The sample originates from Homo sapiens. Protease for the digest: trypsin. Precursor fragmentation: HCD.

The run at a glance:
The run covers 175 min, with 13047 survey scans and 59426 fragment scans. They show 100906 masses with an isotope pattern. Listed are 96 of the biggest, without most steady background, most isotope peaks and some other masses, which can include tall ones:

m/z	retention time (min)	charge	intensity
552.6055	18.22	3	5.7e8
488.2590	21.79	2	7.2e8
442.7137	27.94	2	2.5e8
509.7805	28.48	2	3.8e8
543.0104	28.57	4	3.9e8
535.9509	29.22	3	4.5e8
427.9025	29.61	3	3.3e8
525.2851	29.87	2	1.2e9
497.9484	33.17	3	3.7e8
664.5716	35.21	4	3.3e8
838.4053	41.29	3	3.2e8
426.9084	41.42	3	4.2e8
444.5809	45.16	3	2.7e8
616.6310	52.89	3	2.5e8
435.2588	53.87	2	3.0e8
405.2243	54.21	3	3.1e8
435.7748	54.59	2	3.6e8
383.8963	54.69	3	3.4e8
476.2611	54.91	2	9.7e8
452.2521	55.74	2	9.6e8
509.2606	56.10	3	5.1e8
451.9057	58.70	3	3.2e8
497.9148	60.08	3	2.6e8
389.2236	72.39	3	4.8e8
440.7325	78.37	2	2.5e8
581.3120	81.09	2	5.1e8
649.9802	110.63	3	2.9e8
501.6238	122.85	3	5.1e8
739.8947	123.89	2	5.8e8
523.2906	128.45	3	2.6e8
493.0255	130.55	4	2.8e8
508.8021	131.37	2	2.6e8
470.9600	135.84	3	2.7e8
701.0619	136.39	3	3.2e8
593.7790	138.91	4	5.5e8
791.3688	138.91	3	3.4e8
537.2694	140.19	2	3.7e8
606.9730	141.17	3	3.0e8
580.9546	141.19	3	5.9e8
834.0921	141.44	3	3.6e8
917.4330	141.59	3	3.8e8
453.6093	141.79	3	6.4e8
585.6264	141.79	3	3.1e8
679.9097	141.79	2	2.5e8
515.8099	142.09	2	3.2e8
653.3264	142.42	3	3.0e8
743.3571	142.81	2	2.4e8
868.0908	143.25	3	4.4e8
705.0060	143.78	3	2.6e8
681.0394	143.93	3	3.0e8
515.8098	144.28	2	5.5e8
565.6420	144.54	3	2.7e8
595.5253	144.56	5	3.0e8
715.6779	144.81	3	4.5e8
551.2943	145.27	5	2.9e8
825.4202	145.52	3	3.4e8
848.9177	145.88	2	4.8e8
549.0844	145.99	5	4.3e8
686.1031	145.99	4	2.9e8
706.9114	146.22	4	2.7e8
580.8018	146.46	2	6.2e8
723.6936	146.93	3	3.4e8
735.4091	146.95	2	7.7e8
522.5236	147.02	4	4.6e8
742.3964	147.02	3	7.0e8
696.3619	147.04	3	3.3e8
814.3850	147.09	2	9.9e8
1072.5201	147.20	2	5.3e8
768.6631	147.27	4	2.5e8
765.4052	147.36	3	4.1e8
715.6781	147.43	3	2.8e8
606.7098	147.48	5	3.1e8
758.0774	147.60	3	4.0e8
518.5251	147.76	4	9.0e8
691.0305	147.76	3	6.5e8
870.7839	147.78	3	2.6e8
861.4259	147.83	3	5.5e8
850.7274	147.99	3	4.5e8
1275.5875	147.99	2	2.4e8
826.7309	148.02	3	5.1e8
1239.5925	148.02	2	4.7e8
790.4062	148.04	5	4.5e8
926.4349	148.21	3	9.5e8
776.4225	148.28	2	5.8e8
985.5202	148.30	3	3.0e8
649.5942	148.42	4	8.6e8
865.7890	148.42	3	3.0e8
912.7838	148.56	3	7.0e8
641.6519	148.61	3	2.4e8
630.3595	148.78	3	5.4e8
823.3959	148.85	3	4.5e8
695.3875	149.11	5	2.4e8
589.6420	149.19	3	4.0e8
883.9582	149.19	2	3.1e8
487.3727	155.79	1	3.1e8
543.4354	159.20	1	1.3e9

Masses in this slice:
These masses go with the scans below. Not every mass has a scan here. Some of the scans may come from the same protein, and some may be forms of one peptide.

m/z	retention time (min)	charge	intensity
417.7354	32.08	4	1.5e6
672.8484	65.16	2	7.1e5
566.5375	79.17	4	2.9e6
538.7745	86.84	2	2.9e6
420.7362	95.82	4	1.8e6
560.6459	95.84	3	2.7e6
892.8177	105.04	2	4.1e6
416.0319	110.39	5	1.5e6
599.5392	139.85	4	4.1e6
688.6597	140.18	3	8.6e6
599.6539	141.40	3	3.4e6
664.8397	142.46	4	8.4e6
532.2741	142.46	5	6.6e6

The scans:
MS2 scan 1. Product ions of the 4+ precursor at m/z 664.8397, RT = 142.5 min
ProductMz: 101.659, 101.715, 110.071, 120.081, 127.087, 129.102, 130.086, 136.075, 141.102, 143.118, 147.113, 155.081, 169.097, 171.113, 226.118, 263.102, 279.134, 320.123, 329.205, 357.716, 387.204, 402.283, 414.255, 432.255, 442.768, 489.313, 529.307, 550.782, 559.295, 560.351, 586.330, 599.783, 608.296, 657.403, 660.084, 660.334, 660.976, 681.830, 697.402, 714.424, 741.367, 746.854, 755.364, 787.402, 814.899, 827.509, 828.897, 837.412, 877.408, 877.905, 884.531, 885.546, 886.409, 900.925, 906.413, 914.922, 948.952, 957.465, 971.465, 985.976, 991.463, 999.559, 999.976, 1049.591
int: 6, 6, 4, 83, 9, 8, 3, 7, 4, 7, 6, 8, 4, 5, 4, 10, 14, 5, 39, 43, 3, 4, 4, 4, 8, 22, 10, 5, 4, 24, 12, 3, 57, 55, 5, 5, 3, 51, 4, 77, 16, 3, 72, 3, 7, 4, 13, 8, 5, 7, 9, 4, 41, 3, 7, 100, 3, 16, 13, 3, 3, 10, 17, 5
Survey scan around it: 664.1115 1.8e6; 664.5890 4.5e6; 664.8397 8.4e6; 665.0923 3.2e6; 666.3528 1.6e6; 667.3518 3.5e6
Peaks accounted for: 914.922 -> b(15)++, 120.081 -> imm(F), 714.424 -> y(7)+, 755.364 -> b(12)++, 608.296 -> b(10)++, 657.403 -> y(6)+, 681.830 -> b(11)++, 357.716 -> y(7)++, 886.409 -> b(14)++, 329.205 -> y(6)++, 560.351 -> y(5)+, 489.313 -> y(4)+, 999.976 -> b(17)++, 971.465 -> b(16)++, 828.897 -> b(13)++, 263.102 -> internal DF, 999.559 -> y(10)+, 884.531 -> y(9)+, 127.087 -> internal GP-CO, 129.102 -> y(1)-H2O+, 155.081 -> internal GP, 442.768 -> y(9)++, 143.118 -> internal GL-CO, 906.413 -> b(15)-NH3++, 877.905 -> b(14)-NH3++, 147.113 -> y(1)+, 320.123 -> internal FDG, 660.084 -> precursor-H2O++++, 660.334 -> precursor-NH3++++, 877.408 -> b(14)-H2O++, 550.782 -> b(9)++, 171.113 -> internal GL, 169.097 -> internal PA, 827.509 -> y(8)+, 141.102 -> internal PA-CO, 697.402 -> y(7)-NH3+, 414.255 -> y(8)++, 226.118 -> internal GPA, 402.283 -> y(3)+, 599.783 -> b(10)-NH3++, 991.463 -> b(17)-NH3++, 130.086 -> y(1)-NH3+, 746.854 -> b(12)-NH3++
Rank 1: NSRRPVFNEDFFFDGLGPASVRK at M+1 - 0.99
Source protein: C2 calcium-dependent domain-containing protein 4C (C2CD4C, Q8TF44)

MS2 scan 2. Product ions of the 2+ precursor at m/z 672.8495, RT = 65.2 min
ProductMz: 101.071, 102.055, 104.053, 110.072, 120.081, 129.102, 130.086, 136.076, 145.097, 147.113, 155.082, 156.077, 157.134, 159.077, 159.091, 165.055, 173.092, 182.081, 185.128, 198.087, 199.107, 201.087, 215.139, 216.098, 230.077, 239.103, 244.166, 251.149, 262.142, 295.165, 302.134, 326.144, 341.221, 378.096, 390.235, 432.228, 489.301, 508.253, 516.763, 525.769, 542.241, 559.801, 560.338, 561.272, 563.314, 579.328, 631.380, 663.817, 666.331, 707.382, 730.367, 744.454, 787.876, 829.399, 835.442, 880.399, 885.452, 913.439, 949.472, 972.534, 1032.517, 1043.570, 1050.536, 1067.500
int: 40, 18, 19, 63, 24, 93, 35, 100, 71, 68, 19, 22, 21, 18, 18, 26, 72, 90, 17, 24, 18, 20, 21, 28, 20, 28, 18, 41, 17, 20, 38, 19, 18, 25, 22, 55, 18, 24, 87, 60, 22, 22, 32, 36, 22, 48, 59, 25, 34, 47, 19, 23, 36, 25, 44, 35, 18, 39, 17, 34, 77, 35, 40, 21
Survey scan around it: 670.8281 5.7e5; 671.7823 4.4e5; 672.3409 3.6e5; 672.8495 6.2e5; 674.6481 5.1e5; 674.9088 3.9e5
Peaks accounted for: 136.076 -> imm(Y), 182.081 -> y(1)+, 516.763 -> b(9)-H2O++, 1032.517 -> b(9)-H2O+, 110.072 -> imm(H), 525.769 -> b(9)++, 579.328 -> b(5)+, 707.382 -> b(6)+, 835.442 -> b(7)+, 251.149 -> b(2)+, 101.071 -> imm(Q), 1050.536 -> b(9)+, 295.165 -> y(2)+
Rank 1: HLQTVQQNTIY - 0.99
Source protein: Kynurenine--oxoglutarate transaminase 3 (KYAT3, Q6YP21)

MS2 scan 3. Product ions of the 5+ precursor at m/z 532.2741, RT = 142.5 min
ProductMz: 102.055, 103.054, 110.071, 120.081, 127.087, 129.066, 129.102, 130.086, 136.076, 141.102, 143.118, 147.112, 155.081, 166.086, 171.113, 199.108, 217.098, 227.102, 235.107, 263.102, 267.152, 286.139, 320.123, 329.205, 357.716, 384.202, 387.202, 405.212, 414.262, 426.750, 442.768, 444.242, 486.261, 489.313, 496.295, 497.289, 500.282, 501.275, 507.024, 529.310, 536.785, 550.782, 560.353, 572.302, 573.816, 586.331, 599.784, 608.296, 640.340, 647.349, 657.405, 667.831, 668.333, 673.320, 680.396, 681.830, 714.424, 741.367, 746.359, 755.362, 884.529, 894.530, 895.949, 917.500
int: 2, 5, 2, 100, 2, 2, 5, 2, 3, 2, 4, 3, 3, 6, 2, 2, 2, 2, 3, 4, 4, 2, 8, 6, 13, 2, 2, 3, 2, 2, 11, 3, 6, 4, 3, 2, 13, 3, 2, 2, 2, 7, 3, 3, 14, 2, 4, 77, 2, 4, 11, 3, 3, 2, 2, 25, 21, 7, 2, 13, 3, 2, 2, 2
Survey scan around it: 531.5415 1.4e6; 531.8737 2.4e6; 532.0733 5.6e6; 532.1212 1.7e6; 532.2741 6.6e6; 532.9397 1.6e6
Peaks accounted for: 120.081 -> imm(F), 608.296 -> b(10)++, 681.830 -> b(11)++, 714.424 -> y(7)+, 573.816 -> y(11)++, 500.282 -> y(10)++, 755.362 -> b(12)++, 357.716 -> y(7)++, 657.405 -> y(6)+, 442.768 -> y(9)++, 320.123 -> internal FDG, 550.782 -> b(9)++, 329.205 -> y(6)++, 486.261 -> b(8)++, 129.102 -> y(1)-H2O+, 263.102 -> internal DF, 489.313 -> y(4)+, 143.118 -> internal GL-CO, 647.349 -> y(12)++, 599.784 -> b(10)-NH3++, 147.112 -> y(1)+, 235.107 -> internal DF-CO, 560.353 -> y(5)+, 884.529 -> y(9)+, 155.081 -> internal GP, 286.139 -> internal DGL, 497.289 -> internal SRRP, 171.113 -> internal GL, 414.262 -> y(8)++, 102.055 -> imm(E), 127.087 -> internal GP-CO, 130.086 -> y(1)-NH3+, 746.359 -> b(12)-H2O++, 673.320 -> b(11)-NH3++
Rank 1: NSRRPVFNEDFFFDGLGPASVRK at M+2 - 0.99
Source protein: C2 calcium-dependent domain-containing protein 4C (C2CD4C, Q8TF44)

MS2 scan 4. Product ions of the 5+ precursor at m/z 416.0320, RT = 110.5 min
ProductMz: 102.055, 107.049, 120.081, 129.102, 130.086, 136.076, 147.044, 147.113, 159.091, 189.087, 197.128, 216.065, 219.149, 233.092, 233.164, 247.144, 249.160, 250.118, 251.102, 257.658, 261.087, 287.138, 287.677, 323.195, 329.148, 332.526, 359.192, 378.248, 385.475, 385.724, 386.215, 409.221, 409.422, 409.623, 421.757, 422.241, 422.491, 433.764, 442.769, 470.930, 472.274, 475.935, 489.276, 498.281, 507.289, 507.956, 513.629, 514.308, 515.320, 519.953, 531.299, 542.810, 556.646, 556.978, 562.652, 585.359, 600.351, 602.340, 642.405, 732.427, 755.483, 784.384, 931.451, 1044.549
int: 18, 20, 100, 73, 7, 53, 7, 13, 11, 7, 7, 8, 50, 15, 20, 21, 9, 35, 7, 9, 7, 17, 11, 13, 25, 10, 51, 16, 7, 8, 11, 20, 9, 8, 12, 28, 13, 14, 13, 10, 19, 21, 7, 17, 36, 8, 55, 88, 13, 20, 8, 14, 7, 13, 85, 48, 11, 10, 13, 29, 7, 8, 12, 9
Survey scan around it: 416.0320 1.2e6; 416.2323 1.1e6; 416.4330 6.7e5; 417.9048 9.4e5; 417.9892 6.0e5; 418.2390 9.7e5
Peaks accounted for: 120.081 -> imm(F), 514.308 -> y(4)+, 562.652 -> y(14)+++, 129.102 -> y(1)-H2O+, 513.629 -> y(13)+++, 136.076 -> imm(Y), 507.289 -> y(8)++, 250.118 -> a(2)+, 475.935 -> y(12)+++, 102.055 -> imm(E), 498.281 -> y(8)-H2O++, 378.248 -> y(6)++, 542.810 -> y(9)++, 433.764 -> y(7)-H2O++, 642.405 -> y(5)+, 442.769 -> y(7)++, 147.113 -> y(1)+, 600.351 -> y(15)+++, 257.658 -> y(4)++, 130.086 -> y(1)-NH3+, 755.483 -> y(6)+, 261.087 -> b(2)-NH3+
Rank 1: NYIFLRNAAEELKPRNK - 0.99
Source protein: mRNA export factor RAE1 (RAE1, P78406)
Likely also present: VFLLPDK, charge 2, m/z 416.25; its peaks: 247.144 -> b(2)+, 359.192 -> y(3)+, 472.274 -> y(4)+, 585.359 -> y(5)+, 732.427 -> y(6)+

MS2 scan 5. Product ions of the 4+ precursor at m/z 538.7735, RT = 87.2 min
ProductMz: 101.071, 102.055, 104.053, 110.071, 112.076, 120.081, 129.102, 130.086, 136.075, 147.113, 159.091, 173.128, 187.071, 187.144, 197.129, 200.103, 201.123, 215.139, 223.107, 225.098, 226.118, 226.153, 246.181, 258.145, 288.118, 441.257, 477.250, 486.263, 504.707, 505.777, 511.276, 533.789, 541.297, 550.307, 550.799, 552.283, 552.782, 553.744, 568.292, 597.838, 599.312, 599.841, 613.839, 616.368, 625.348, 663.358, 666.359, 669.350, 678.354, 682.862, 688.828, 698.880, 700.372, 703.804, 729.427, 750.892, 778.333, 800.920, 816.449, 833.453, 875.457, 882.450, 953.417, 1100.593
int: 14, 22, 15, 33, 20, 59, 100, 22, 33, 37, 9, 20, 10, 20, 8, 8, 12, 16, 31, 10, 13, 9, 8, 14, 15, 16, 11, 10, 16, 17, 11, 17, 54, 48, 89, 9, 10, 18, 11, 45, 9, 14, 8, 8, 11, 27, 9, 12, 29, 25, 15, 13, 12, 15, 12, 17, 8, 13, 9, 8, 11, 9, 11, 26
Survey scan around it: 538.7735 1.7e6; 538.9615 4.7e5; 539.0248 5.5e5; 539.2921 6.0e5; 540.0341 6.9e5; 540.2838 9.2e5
Peaks accounted for: 129.102 -> y(1)-H2O+, 120.081 -> imm(F), 541.297 -> y(9)++, 597.838 -> y(10)++, 147.113 -> y(1)+, 136.075 -> imm(Y), 110.071 -> imm(H), 663.358 -> y(11)++, 102.055 -> imm(E), 130.086 -> y(1)-NH3+, 505.777 -> y(8)++, 441.257 -> y(7)++, 104.053 -> imm(M), 288.118 -> internal AES, 101.071 -> imm(Q), 800.920 -> y(14)++, 698.880 -> y(12)++, 882.450 -> y(15)++, 200.103 -> b(2)+
Rank 1: AQTSYGFAMLAESPHTRRK at M+1 - 0.99
Source protein: C2 calcium-dependent domain-containing protein 4C (C2CD4C, Q8TF44)

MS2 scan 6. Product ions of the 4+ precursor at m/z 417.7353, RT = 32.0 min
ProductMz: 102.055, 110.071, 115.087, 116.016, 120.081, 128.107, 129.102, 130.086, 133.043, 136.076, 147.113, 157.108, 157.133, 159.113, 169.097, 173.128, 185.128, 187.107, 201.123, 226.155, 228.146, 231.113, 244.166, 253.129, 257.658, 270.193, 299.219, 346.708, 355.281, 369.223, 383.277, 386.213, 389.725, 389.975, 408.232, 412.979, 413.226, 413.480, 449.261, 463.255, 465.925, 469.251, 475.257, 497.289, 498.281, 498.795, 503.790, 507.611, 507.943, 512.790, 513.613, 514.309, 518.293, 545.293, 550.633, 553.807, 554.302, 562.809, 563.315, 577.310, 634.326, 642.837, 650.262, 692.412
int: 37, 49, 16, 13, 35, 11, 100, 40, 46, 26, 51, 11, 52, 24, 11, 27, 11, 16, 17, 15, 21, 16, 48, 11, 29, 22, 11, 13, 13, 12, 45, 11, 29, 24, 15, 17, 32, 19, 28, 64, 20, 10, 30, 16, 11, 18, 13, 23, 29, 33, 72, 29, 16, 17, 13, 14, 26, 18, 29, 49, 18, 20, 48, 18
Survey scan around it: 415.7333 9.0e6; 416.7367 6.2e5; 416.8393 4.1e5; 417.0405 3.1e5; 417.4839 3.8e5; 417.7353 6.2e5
Peaks accounted for: 129.102 -> y(1)-H2O+, 463.255 -> b(7)++, 147.113 -> y(1)+, 577.310 -> b(9)++, 244.166 -> y(2)+, 133.043 -> imm(C(cam)), 383.277 -> b(3)+, 130.086 -> y(1)-NH3+, 102.055 -> imm(E), 512.790 -> b(8)++, 413.226 -> precursor-NH3++++, 475.257 -> b(11)+++, 507.943 -> b(12)+++ isotope, 514.309 -> y(4)+, 389.725 -> b(6)-H2O++, 563.315 -> y(9)++ isotope, 257.658 -> y(4)++, 554.302 -> y(9)-NH3++, 507.611 -> b(12)+++, 270.193 -> b(2)+, 413.480 -> precursor-NH3++++ isotope, 562.809 -> y(9)++, 634.326 -> b(10)++, 412.979 -> precursor-H2O++++, 226.155 -> y(2)-H2O+, 553.807 -> y(9)-H2O++, 355.281 -> a(3)+
Rank 1: RIIC(+57.02)PREVENRPK at M+1 - 0.99
Source protein: Beta-chimaerin (CHN2, P52757)

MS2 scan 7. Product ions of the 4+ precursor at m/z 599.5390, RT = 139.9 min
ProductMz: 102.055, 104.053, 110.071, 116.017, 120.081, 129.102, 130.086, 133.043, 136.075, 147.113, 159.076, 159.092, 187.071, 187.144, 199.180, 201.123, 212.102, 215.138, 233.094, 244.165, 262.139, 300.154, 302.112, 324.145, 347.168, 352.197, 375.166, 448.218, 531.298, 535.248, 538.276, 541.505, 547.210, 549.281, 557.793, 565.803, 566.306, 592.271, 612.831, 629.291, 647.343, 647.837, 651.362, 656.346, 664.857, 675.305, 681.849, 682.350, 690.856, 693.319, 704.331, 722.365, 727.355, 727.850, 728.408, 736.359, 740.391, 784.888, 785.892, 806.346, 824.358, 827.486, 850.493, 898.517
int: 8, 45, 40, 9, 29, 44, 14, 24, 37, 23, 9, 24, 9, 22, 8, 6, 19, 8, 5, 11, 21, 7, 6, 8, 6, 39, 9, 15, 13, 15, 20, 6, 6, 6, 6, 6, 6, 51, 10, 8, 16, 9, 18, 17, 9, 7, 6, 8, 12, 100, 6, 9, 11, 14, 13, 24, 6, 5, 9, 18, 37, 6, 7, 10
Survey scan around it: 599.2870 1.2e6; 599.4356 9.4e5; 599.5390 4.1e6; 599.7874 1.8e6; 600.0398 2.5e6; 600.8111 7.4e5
Peaks accounted for: 693.319 -> y(6)+, 592.271 -> y(5)+, 104.053 -> imm(M), 129.102 -> y(1)-H2O+, 110.071 -> imm(H), 352.197 -> b(3)+, 136.075 -> imm(Y), 824.358 -> y(7)+, 133.043 -> imm(C(cam)), 736.359 -> b(12)++, 159.092 -> imm(W), 147.113 -> y(1)+, 187.144 -> a(2)+, 262.139 -> y(2)+, 538.276 -> b(4)+, 212.102 -> internal PN, 806.346 -> y(7)-H2O+, 651.362 -> b(5)+, 656.346 -> b(11)++, 647.343 -> b(11)-H2O++, 448.218 -> y(3)+, 535.248 -> y(4)+, 727.850 -> b(12)-NH3++, 130.086 -> y(1)-NH3+, 531.298 -> b(9)++, 727.355 -> b(12)-H2O++, 612.831 -> b(10)++, 647.837 -> b(11)-NH3++, 375.166 -> internal PNY, 159.076 -> internal TG, 785.892 -> b(13)++, 215.138 -> b(2)+, 324.145 -> internal HW, 675.305 -> y(6)-H2O+, 850.493 -> b(7)+, 302.112 -> internal WD, 233.094 -> internal MT
Rank 1: TIHWIKAPNYSC(+57.02)VMTGSWDK at M+1 - 0.99
Source protein: mRNA export factor RAE1 (RAE1, P78406)

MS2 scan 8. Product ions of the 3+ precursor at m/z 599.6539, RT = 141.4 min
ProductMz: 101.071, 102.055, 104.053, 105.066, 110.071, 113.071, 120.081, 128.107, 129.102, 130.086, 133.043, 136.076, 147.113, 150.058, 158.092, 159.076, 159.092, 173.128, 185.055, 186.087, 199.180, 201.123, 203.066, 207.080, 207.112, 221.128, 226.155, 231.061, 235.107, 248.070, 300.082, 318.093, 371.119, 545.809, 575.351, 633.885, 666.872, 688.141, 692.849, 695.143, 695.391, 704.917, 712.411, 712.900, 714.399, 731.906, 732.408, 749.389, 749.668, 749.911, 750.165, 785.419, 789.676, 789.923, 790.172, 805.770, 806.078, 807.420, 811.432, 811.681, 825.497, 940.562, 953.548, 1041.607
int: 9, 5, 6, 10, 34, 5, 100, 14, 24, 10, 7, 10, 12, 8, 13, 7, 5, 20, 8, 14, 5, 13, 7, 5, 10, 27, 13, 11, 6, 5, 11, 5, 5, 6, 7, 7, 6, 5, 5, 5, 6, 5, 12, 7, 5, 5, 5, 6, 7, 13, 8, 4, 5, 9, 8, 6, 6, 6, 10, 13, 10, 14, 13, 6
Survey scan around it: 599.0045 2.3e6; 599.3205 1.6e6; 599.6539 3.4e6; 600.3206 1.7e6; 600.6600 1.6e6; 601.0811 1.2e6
Peaks accounted for: 129.102 -> y(1)-H2O+, 940.562 -> y(8)+, 147.113 -> y(1)+, 231.061 -> b(2)+, 300.082 -> b(3)-H2O+, 130.086 -> y(1)-NH3+, 633.885 -> y(11)++, 203.066 -> a(2)+, 1041.607 -> y(9)+, 159.092 -> imm(W), 704.917 -> y(13)++, 371.119 -> b(4)-H2O+, 318.093 -> b(3)+
Rank 1: DDSAAAPKTPWGINIIK - 0.90
Source protein: Rho GTPase-activating protein 23 (ARHGAP23, Q9P227)

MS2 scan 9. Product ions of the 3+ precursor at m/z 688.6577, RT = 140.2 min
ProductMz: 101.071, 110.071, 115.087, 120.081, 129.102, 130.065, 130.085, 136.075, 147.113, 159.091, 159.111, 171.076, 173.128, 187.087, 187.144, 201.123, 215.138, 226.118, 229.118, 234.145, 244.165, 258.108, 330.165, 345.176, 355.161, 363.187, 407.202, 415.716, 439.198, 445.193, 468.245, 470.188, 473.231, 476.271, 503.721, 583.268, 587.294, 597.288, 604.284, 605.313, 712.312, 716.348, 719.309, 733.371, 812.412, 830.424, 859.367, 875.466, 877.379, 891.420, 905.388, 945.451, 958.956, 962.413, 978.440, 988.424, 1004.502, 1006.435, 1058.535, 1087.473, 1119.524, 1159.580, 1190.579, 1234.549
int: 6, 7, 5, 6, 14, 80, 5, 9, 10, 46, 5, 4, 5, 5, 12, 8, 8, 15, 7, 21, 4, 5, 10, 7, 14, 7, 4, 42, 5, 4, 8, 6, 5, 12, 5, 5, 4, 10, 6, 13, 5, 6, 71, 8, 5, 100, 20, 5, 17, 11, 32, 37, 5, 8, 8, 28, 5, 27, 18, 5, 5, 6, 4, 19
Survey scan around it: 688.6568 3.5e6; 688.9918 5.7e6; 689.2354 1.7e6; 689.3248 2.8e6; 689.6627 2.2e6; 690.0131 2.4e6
Peaks accounted for: 830.424 -> y(7)+, 719.309 -> b(6)+, 159.091 -> imm(W), 415.716 -> y(7)++, 945.451 -> y(8)+, 905.388 -> b(7)+, 988.424 -> b(8)-H2O+, 1006.435 -> b(8)+, 234.145 -> y(2)+, 1234.549 -> b(10)+, 1058.535 -> y(9)+, 226.118 -> internal PQ, 355.161 -> internal PQE, 129.102 -> y(1)-H2O+, 605.313 -> y(5)+, 476.271 -> y(4)+, 187.144 -> internal TL-CO, 597.288 -> internal PQELE, 147.113 -> y(1)+, 330.165 -> internal TLD, 215.138 -> internal TL, 733.371 -> y(6)+, 468.245 -> internal PQEL, 201.123 -> internal LD-CO, 978.440 -> a(8)+, 363.187 -> y(3)+, 229.118 -> internal LD, 345.176 -> y(3)-H2O+, 604.284 -> b(5)+, 470.188 -> internal DPQE, 101.071 -> imm(Q), 1159.580 -> y(10)+, 716.348 -> y(6)-NH3+, 130.085 -> y(1)-NH3+, 812.412 -> y(7)-H2O+, 1119.524 -> b(9)+, 473.231 -> y(8)++, 503.721 -> b(8)++, 258.108 -> internal QE, 407.202 -> y(7)-NH3++
Rank 1: RWSSSDWTLDPQELESK - 0.99
Source protein: Kynurenine--oxoglutarate transaminase 3 (KYAT3, Q6YP21)

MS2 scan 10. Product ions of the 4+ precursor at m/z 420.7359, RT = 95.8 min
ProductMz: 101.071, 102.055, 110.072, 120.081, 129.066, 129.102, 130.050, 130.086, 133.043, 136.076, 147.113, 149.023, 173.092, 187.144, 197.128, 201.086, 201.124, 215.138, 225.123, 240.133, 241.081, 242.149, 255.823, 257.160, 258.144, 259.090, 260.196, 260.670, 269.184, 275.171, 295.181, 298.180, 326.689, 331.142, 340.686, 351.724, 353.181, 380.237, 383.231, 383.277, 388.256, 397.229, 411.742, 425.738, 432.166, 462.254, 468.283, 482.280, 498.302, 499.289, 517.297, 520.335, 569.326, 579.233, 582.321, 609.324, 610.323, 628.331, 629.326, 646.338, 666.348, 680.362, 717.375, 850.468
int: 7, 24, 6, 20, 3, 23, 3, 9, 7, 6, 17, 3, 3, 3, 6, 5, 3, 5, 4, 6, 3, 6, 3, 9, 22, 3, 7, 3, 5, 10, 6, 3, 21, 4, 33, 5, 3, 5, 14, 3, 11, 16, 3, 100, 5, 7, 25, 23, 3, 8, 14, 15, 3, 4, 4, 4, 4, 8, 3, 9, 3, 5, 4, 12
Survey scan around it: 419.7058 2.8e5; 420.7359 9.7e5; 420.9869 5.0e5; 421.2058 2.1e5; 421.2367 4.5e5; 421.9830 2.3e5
Peaks accounted for: 425.738 -> b(7)++, 340.686 -> b(5)++, 102.055 -> imm(E), 482.280 -> b(8)++, 129.102 -> y(1)-H2O+, 258.144 -> y(2)-NH3+, 147.113 -> y(1)+, 397.229 -> b(6)++, 520.335 -> b(4)+, 517.297 -> y(4)+, 850.468 -> b(7)+, 388.256 -> y(3)+, 275.171 -> y(2)+, 646.338 -> y(5)+, 130.086 -> y(1)-NH3+, 257.160 -> y(2)-H2O+, 499.289 -> y(4)-H2O+, 628.331 -> y(5)-H2O+, 101.071 -> imm(Q), 133.043 -> imm(C(cam)), 110.072 -> imm(H), 242.149 -> internal IQ, 680.362 -> b(5)+, 201.086 -> internal AE, 582.321 -> b(10)++, 717.375 -> y(6)+, 331.142 -> internal C(+57.02)LG, 383.277 -> b(3)+, 259.090 -> internal EE, 241.081 -> internal EE-H2O, 260.670 -> b(4)++, 173.092 -> internal AE-CO
Rank 1: RILHC(+57.02)LGLAEEIQK - 0.99
Source protein: Biliverdin reductase A (BLVRA, P53004)

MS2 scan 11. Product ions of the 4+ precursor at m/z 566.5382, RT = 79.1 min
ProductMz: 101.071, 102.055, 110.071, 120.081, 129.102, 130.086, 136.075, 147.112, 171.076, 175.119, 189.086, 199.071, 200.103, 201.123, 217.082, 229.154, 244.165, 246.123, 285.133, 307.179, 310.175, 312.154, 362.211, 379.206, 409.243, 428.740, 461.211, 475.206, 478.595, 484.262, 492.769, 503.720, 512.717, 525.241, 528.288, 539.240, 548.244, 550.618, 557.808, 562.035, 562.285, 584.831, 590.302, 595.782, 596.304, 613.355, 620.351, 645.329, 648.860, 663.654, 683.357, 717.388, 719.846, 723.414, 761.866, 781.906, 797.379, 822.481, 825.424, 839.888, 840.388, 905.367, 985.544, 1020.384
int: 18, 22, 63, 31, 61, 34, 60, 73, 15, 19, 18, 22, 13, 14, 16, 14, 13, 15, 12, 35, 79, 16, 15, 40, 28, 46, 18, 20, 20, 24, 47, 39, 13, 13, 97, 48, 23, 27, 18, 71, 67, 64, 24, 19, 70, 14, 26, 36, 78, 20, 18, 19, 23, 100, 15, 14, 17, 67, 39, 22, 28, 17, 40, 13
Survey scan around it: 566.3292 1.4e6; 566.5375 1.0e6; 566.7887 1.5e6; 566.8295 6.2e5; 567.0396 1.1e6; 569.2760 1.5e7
Peaks accounted for: 528.288 -> y(11)++, 648.860 -> y(14)++, 562.035 -> precursor-H2O++++, 596.304 -> y(18)+++, 562.285 -> precursor-NH3++++, 584.831 -> y(12)++, 110.071 -> imm(H), 539.240 -> b(10)-H2O++, 492.769 -> y(10)++, 428.740 -> y(9)++, 379.206 -> y(8)++, 825.424 -> y(17)++, 503.720 -> b(9)-H2O++, 645.329 -> y(19)+++, 307.179 -> y(6)++, 130.086 -> y(3)+++, 120.081 -> imm(F), 550.618 -> y(17)+++, 620.351 -> y(13)++, 548.244 -> b(10)++, 102.055 -> a(1)+, 199.071 -> b(2)-H2O+, 475.206 -> b(8)-H2O++, 478.595 -> y(15)+++, 717.388 -> y(15)++, 595.782 -> b(11)-H2O++, 175.119 -> y(1)+, 683.357 -> y(7)-NH3+, 101.071 -> imm(Q), 189.086 -> a(2)+, 312.154 -> b(3)-H2O+, 217.082 -> b(2)+, 613.355 -> y(6)+, 781.906 -> y(16)++, 201.123 -> internal SL, 200.103 -> internal AQ, 285.133 -> internal FH
Rank 1: ESLFHSEHGALAQVGSPGAGRR - 0.99
Source protein: C2 calcium-dependent domain-containing protein 4C (C2CD4C, Q8TF44)

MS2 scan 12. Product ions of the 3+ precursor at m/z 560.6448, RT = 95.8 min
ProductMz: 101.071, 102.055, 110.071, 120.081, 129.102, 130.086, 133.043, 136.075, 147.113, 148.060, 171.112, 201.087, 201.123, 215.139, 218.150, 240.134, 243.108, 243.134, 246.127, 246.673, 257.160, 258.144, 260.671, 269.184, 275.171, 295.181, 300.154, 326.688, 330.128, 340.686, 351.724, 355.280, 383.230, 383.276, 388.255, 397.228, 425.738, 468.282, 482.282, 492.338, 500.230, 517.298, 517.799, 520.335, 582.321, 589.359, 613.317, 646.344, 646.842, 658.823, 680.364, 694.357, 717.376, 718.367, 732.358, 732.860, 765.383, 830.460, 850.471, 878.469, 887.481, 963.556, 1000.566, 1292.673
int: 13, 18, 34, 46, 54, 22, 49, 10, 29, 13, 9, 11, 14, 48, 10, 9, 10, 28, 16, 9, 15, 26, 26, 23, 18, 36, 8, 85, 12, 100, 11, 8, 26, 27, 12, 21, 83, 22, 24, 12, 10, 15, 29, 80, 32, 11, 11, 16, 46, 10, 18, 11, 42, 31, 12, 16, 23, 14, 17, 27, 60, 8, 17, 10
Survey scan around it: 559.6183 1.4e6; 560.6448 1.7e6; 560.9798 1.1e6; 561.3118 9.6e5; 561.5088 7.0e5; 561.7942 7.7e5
Same neutral mass as scan 10, at another charge and at about the same time. The peaks in common include that scan's b(8)++, b(10)++, y(1)+, y(2)+, y(3)+, y(4)+, y(5)+ and y(6)+.
Peaks accounted for: 340.686 -> b(5)++, 425.738 -> b(7)++, 520.335 -> b(4)+, 887.481 -> y(8)+, 129.102 -> y(1)-H2O+, 133.043 -> imm(C(cam)), 215.139 -> internal EI-CO, 646.842 -> b(11)++, 717.376 -> y(6)+, 110.071 -> imm(H), 582.321 -> b(10)++, 147.113 -> y(1)+, 517.799 -> b(9)++, 243.134 -> internal EI, 383.276 -> b(3)+, 258.144 -> y(2)-NH3+, 260.671 -> b(4)++, 482.282 -> b(8)++, 130.086 -> y(1)-NH3+, 397.228 -> b(6)++, 680.364 -> b(5)+, 275.171 -> y(2)+, 102.055 -> imm(E), 1000.566 -> y(9)+, 850.471 -> b(7)+, 646.344 -> y(5)+, 257.160 -> y(2)-H2O+, 517.298 -> y(4)+, 830.460 -> y(7)+, 101.071 -> imm(Q), 388.255 -> y(3)+, 330.128 -> internal AEE, 492.338 -> a(4)+, 201.087 -> internal AE, 1292.673 -> b(11)+, 171.112 -> internal LG, 963.556 -> b(8)+, 355.280 -> a(3)+
Rank 1: RILHC(+57.02)LGLAEEIQK - 0.99
Source protein: Biliverdin reductase A (BLVRA, P53004)

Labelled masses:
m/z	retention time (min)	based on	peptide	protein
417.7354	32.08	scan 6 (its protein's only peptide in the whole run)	RIIC(+57.02)PREVENRPK at M+1	CHN2 (rests on one peptide)
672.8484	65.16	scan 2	HLQTVQQNTIY	KYAT3
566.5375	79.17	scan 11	ESLFHSEHGALAQVGSPGAGRR	C2CD4C
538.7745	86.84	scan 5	AQTSYGFAMLAESPHTRRK at M+1	C2CD4C
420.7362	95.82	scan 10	RILHC(+57.02)LGLAEEIQK	BLVRA
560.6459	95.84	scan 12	RILHC(+57.02)LGLAEEIQK	BLVRA
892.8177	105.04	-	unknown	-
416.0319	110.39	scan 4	NYIFLRNAAEELKPRNK	RAE1
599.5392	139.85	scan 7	TIHWIKAPNYSC(+57.02)VMTGSWDK at M+1	RAE1
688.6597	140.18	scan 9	RWSSSDWTLDPQELESK	KYAT3
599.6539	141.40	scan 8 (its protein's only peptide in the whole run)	DDSAAAPKTPWGINIIK	ARHGAP23 (rests on one peptide)
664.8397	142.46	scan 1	NSRRPVFNEDFFFDGLGPASVRK at M+1	C2CD4C
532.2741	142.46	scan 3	NSRRPVFNEDFFFDGLGPASVRK at M+2	C2CD4C

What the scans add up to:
- Scans 1, 3, 5 and 11: 3 peptides of C2 calcium-dependent domain-containing protein 4C (C2CD4C, Q8TF44). These scans cover residues 144-184 and 365-387 of its 421 residues.
- Scans 2 and 9: 2 peptides of Kynurenine--oxoglutarate transaminase 3 (KYAT3, Q6YP21). These scans cover residues 187-203 and 301-311 of its 454 residues.
- Scans 4 and 7: 2 peptides of mRNA export factor RAE1 (RAE1, P78406). These scans cover residues 132-151 and 351-367 of its 368 residues.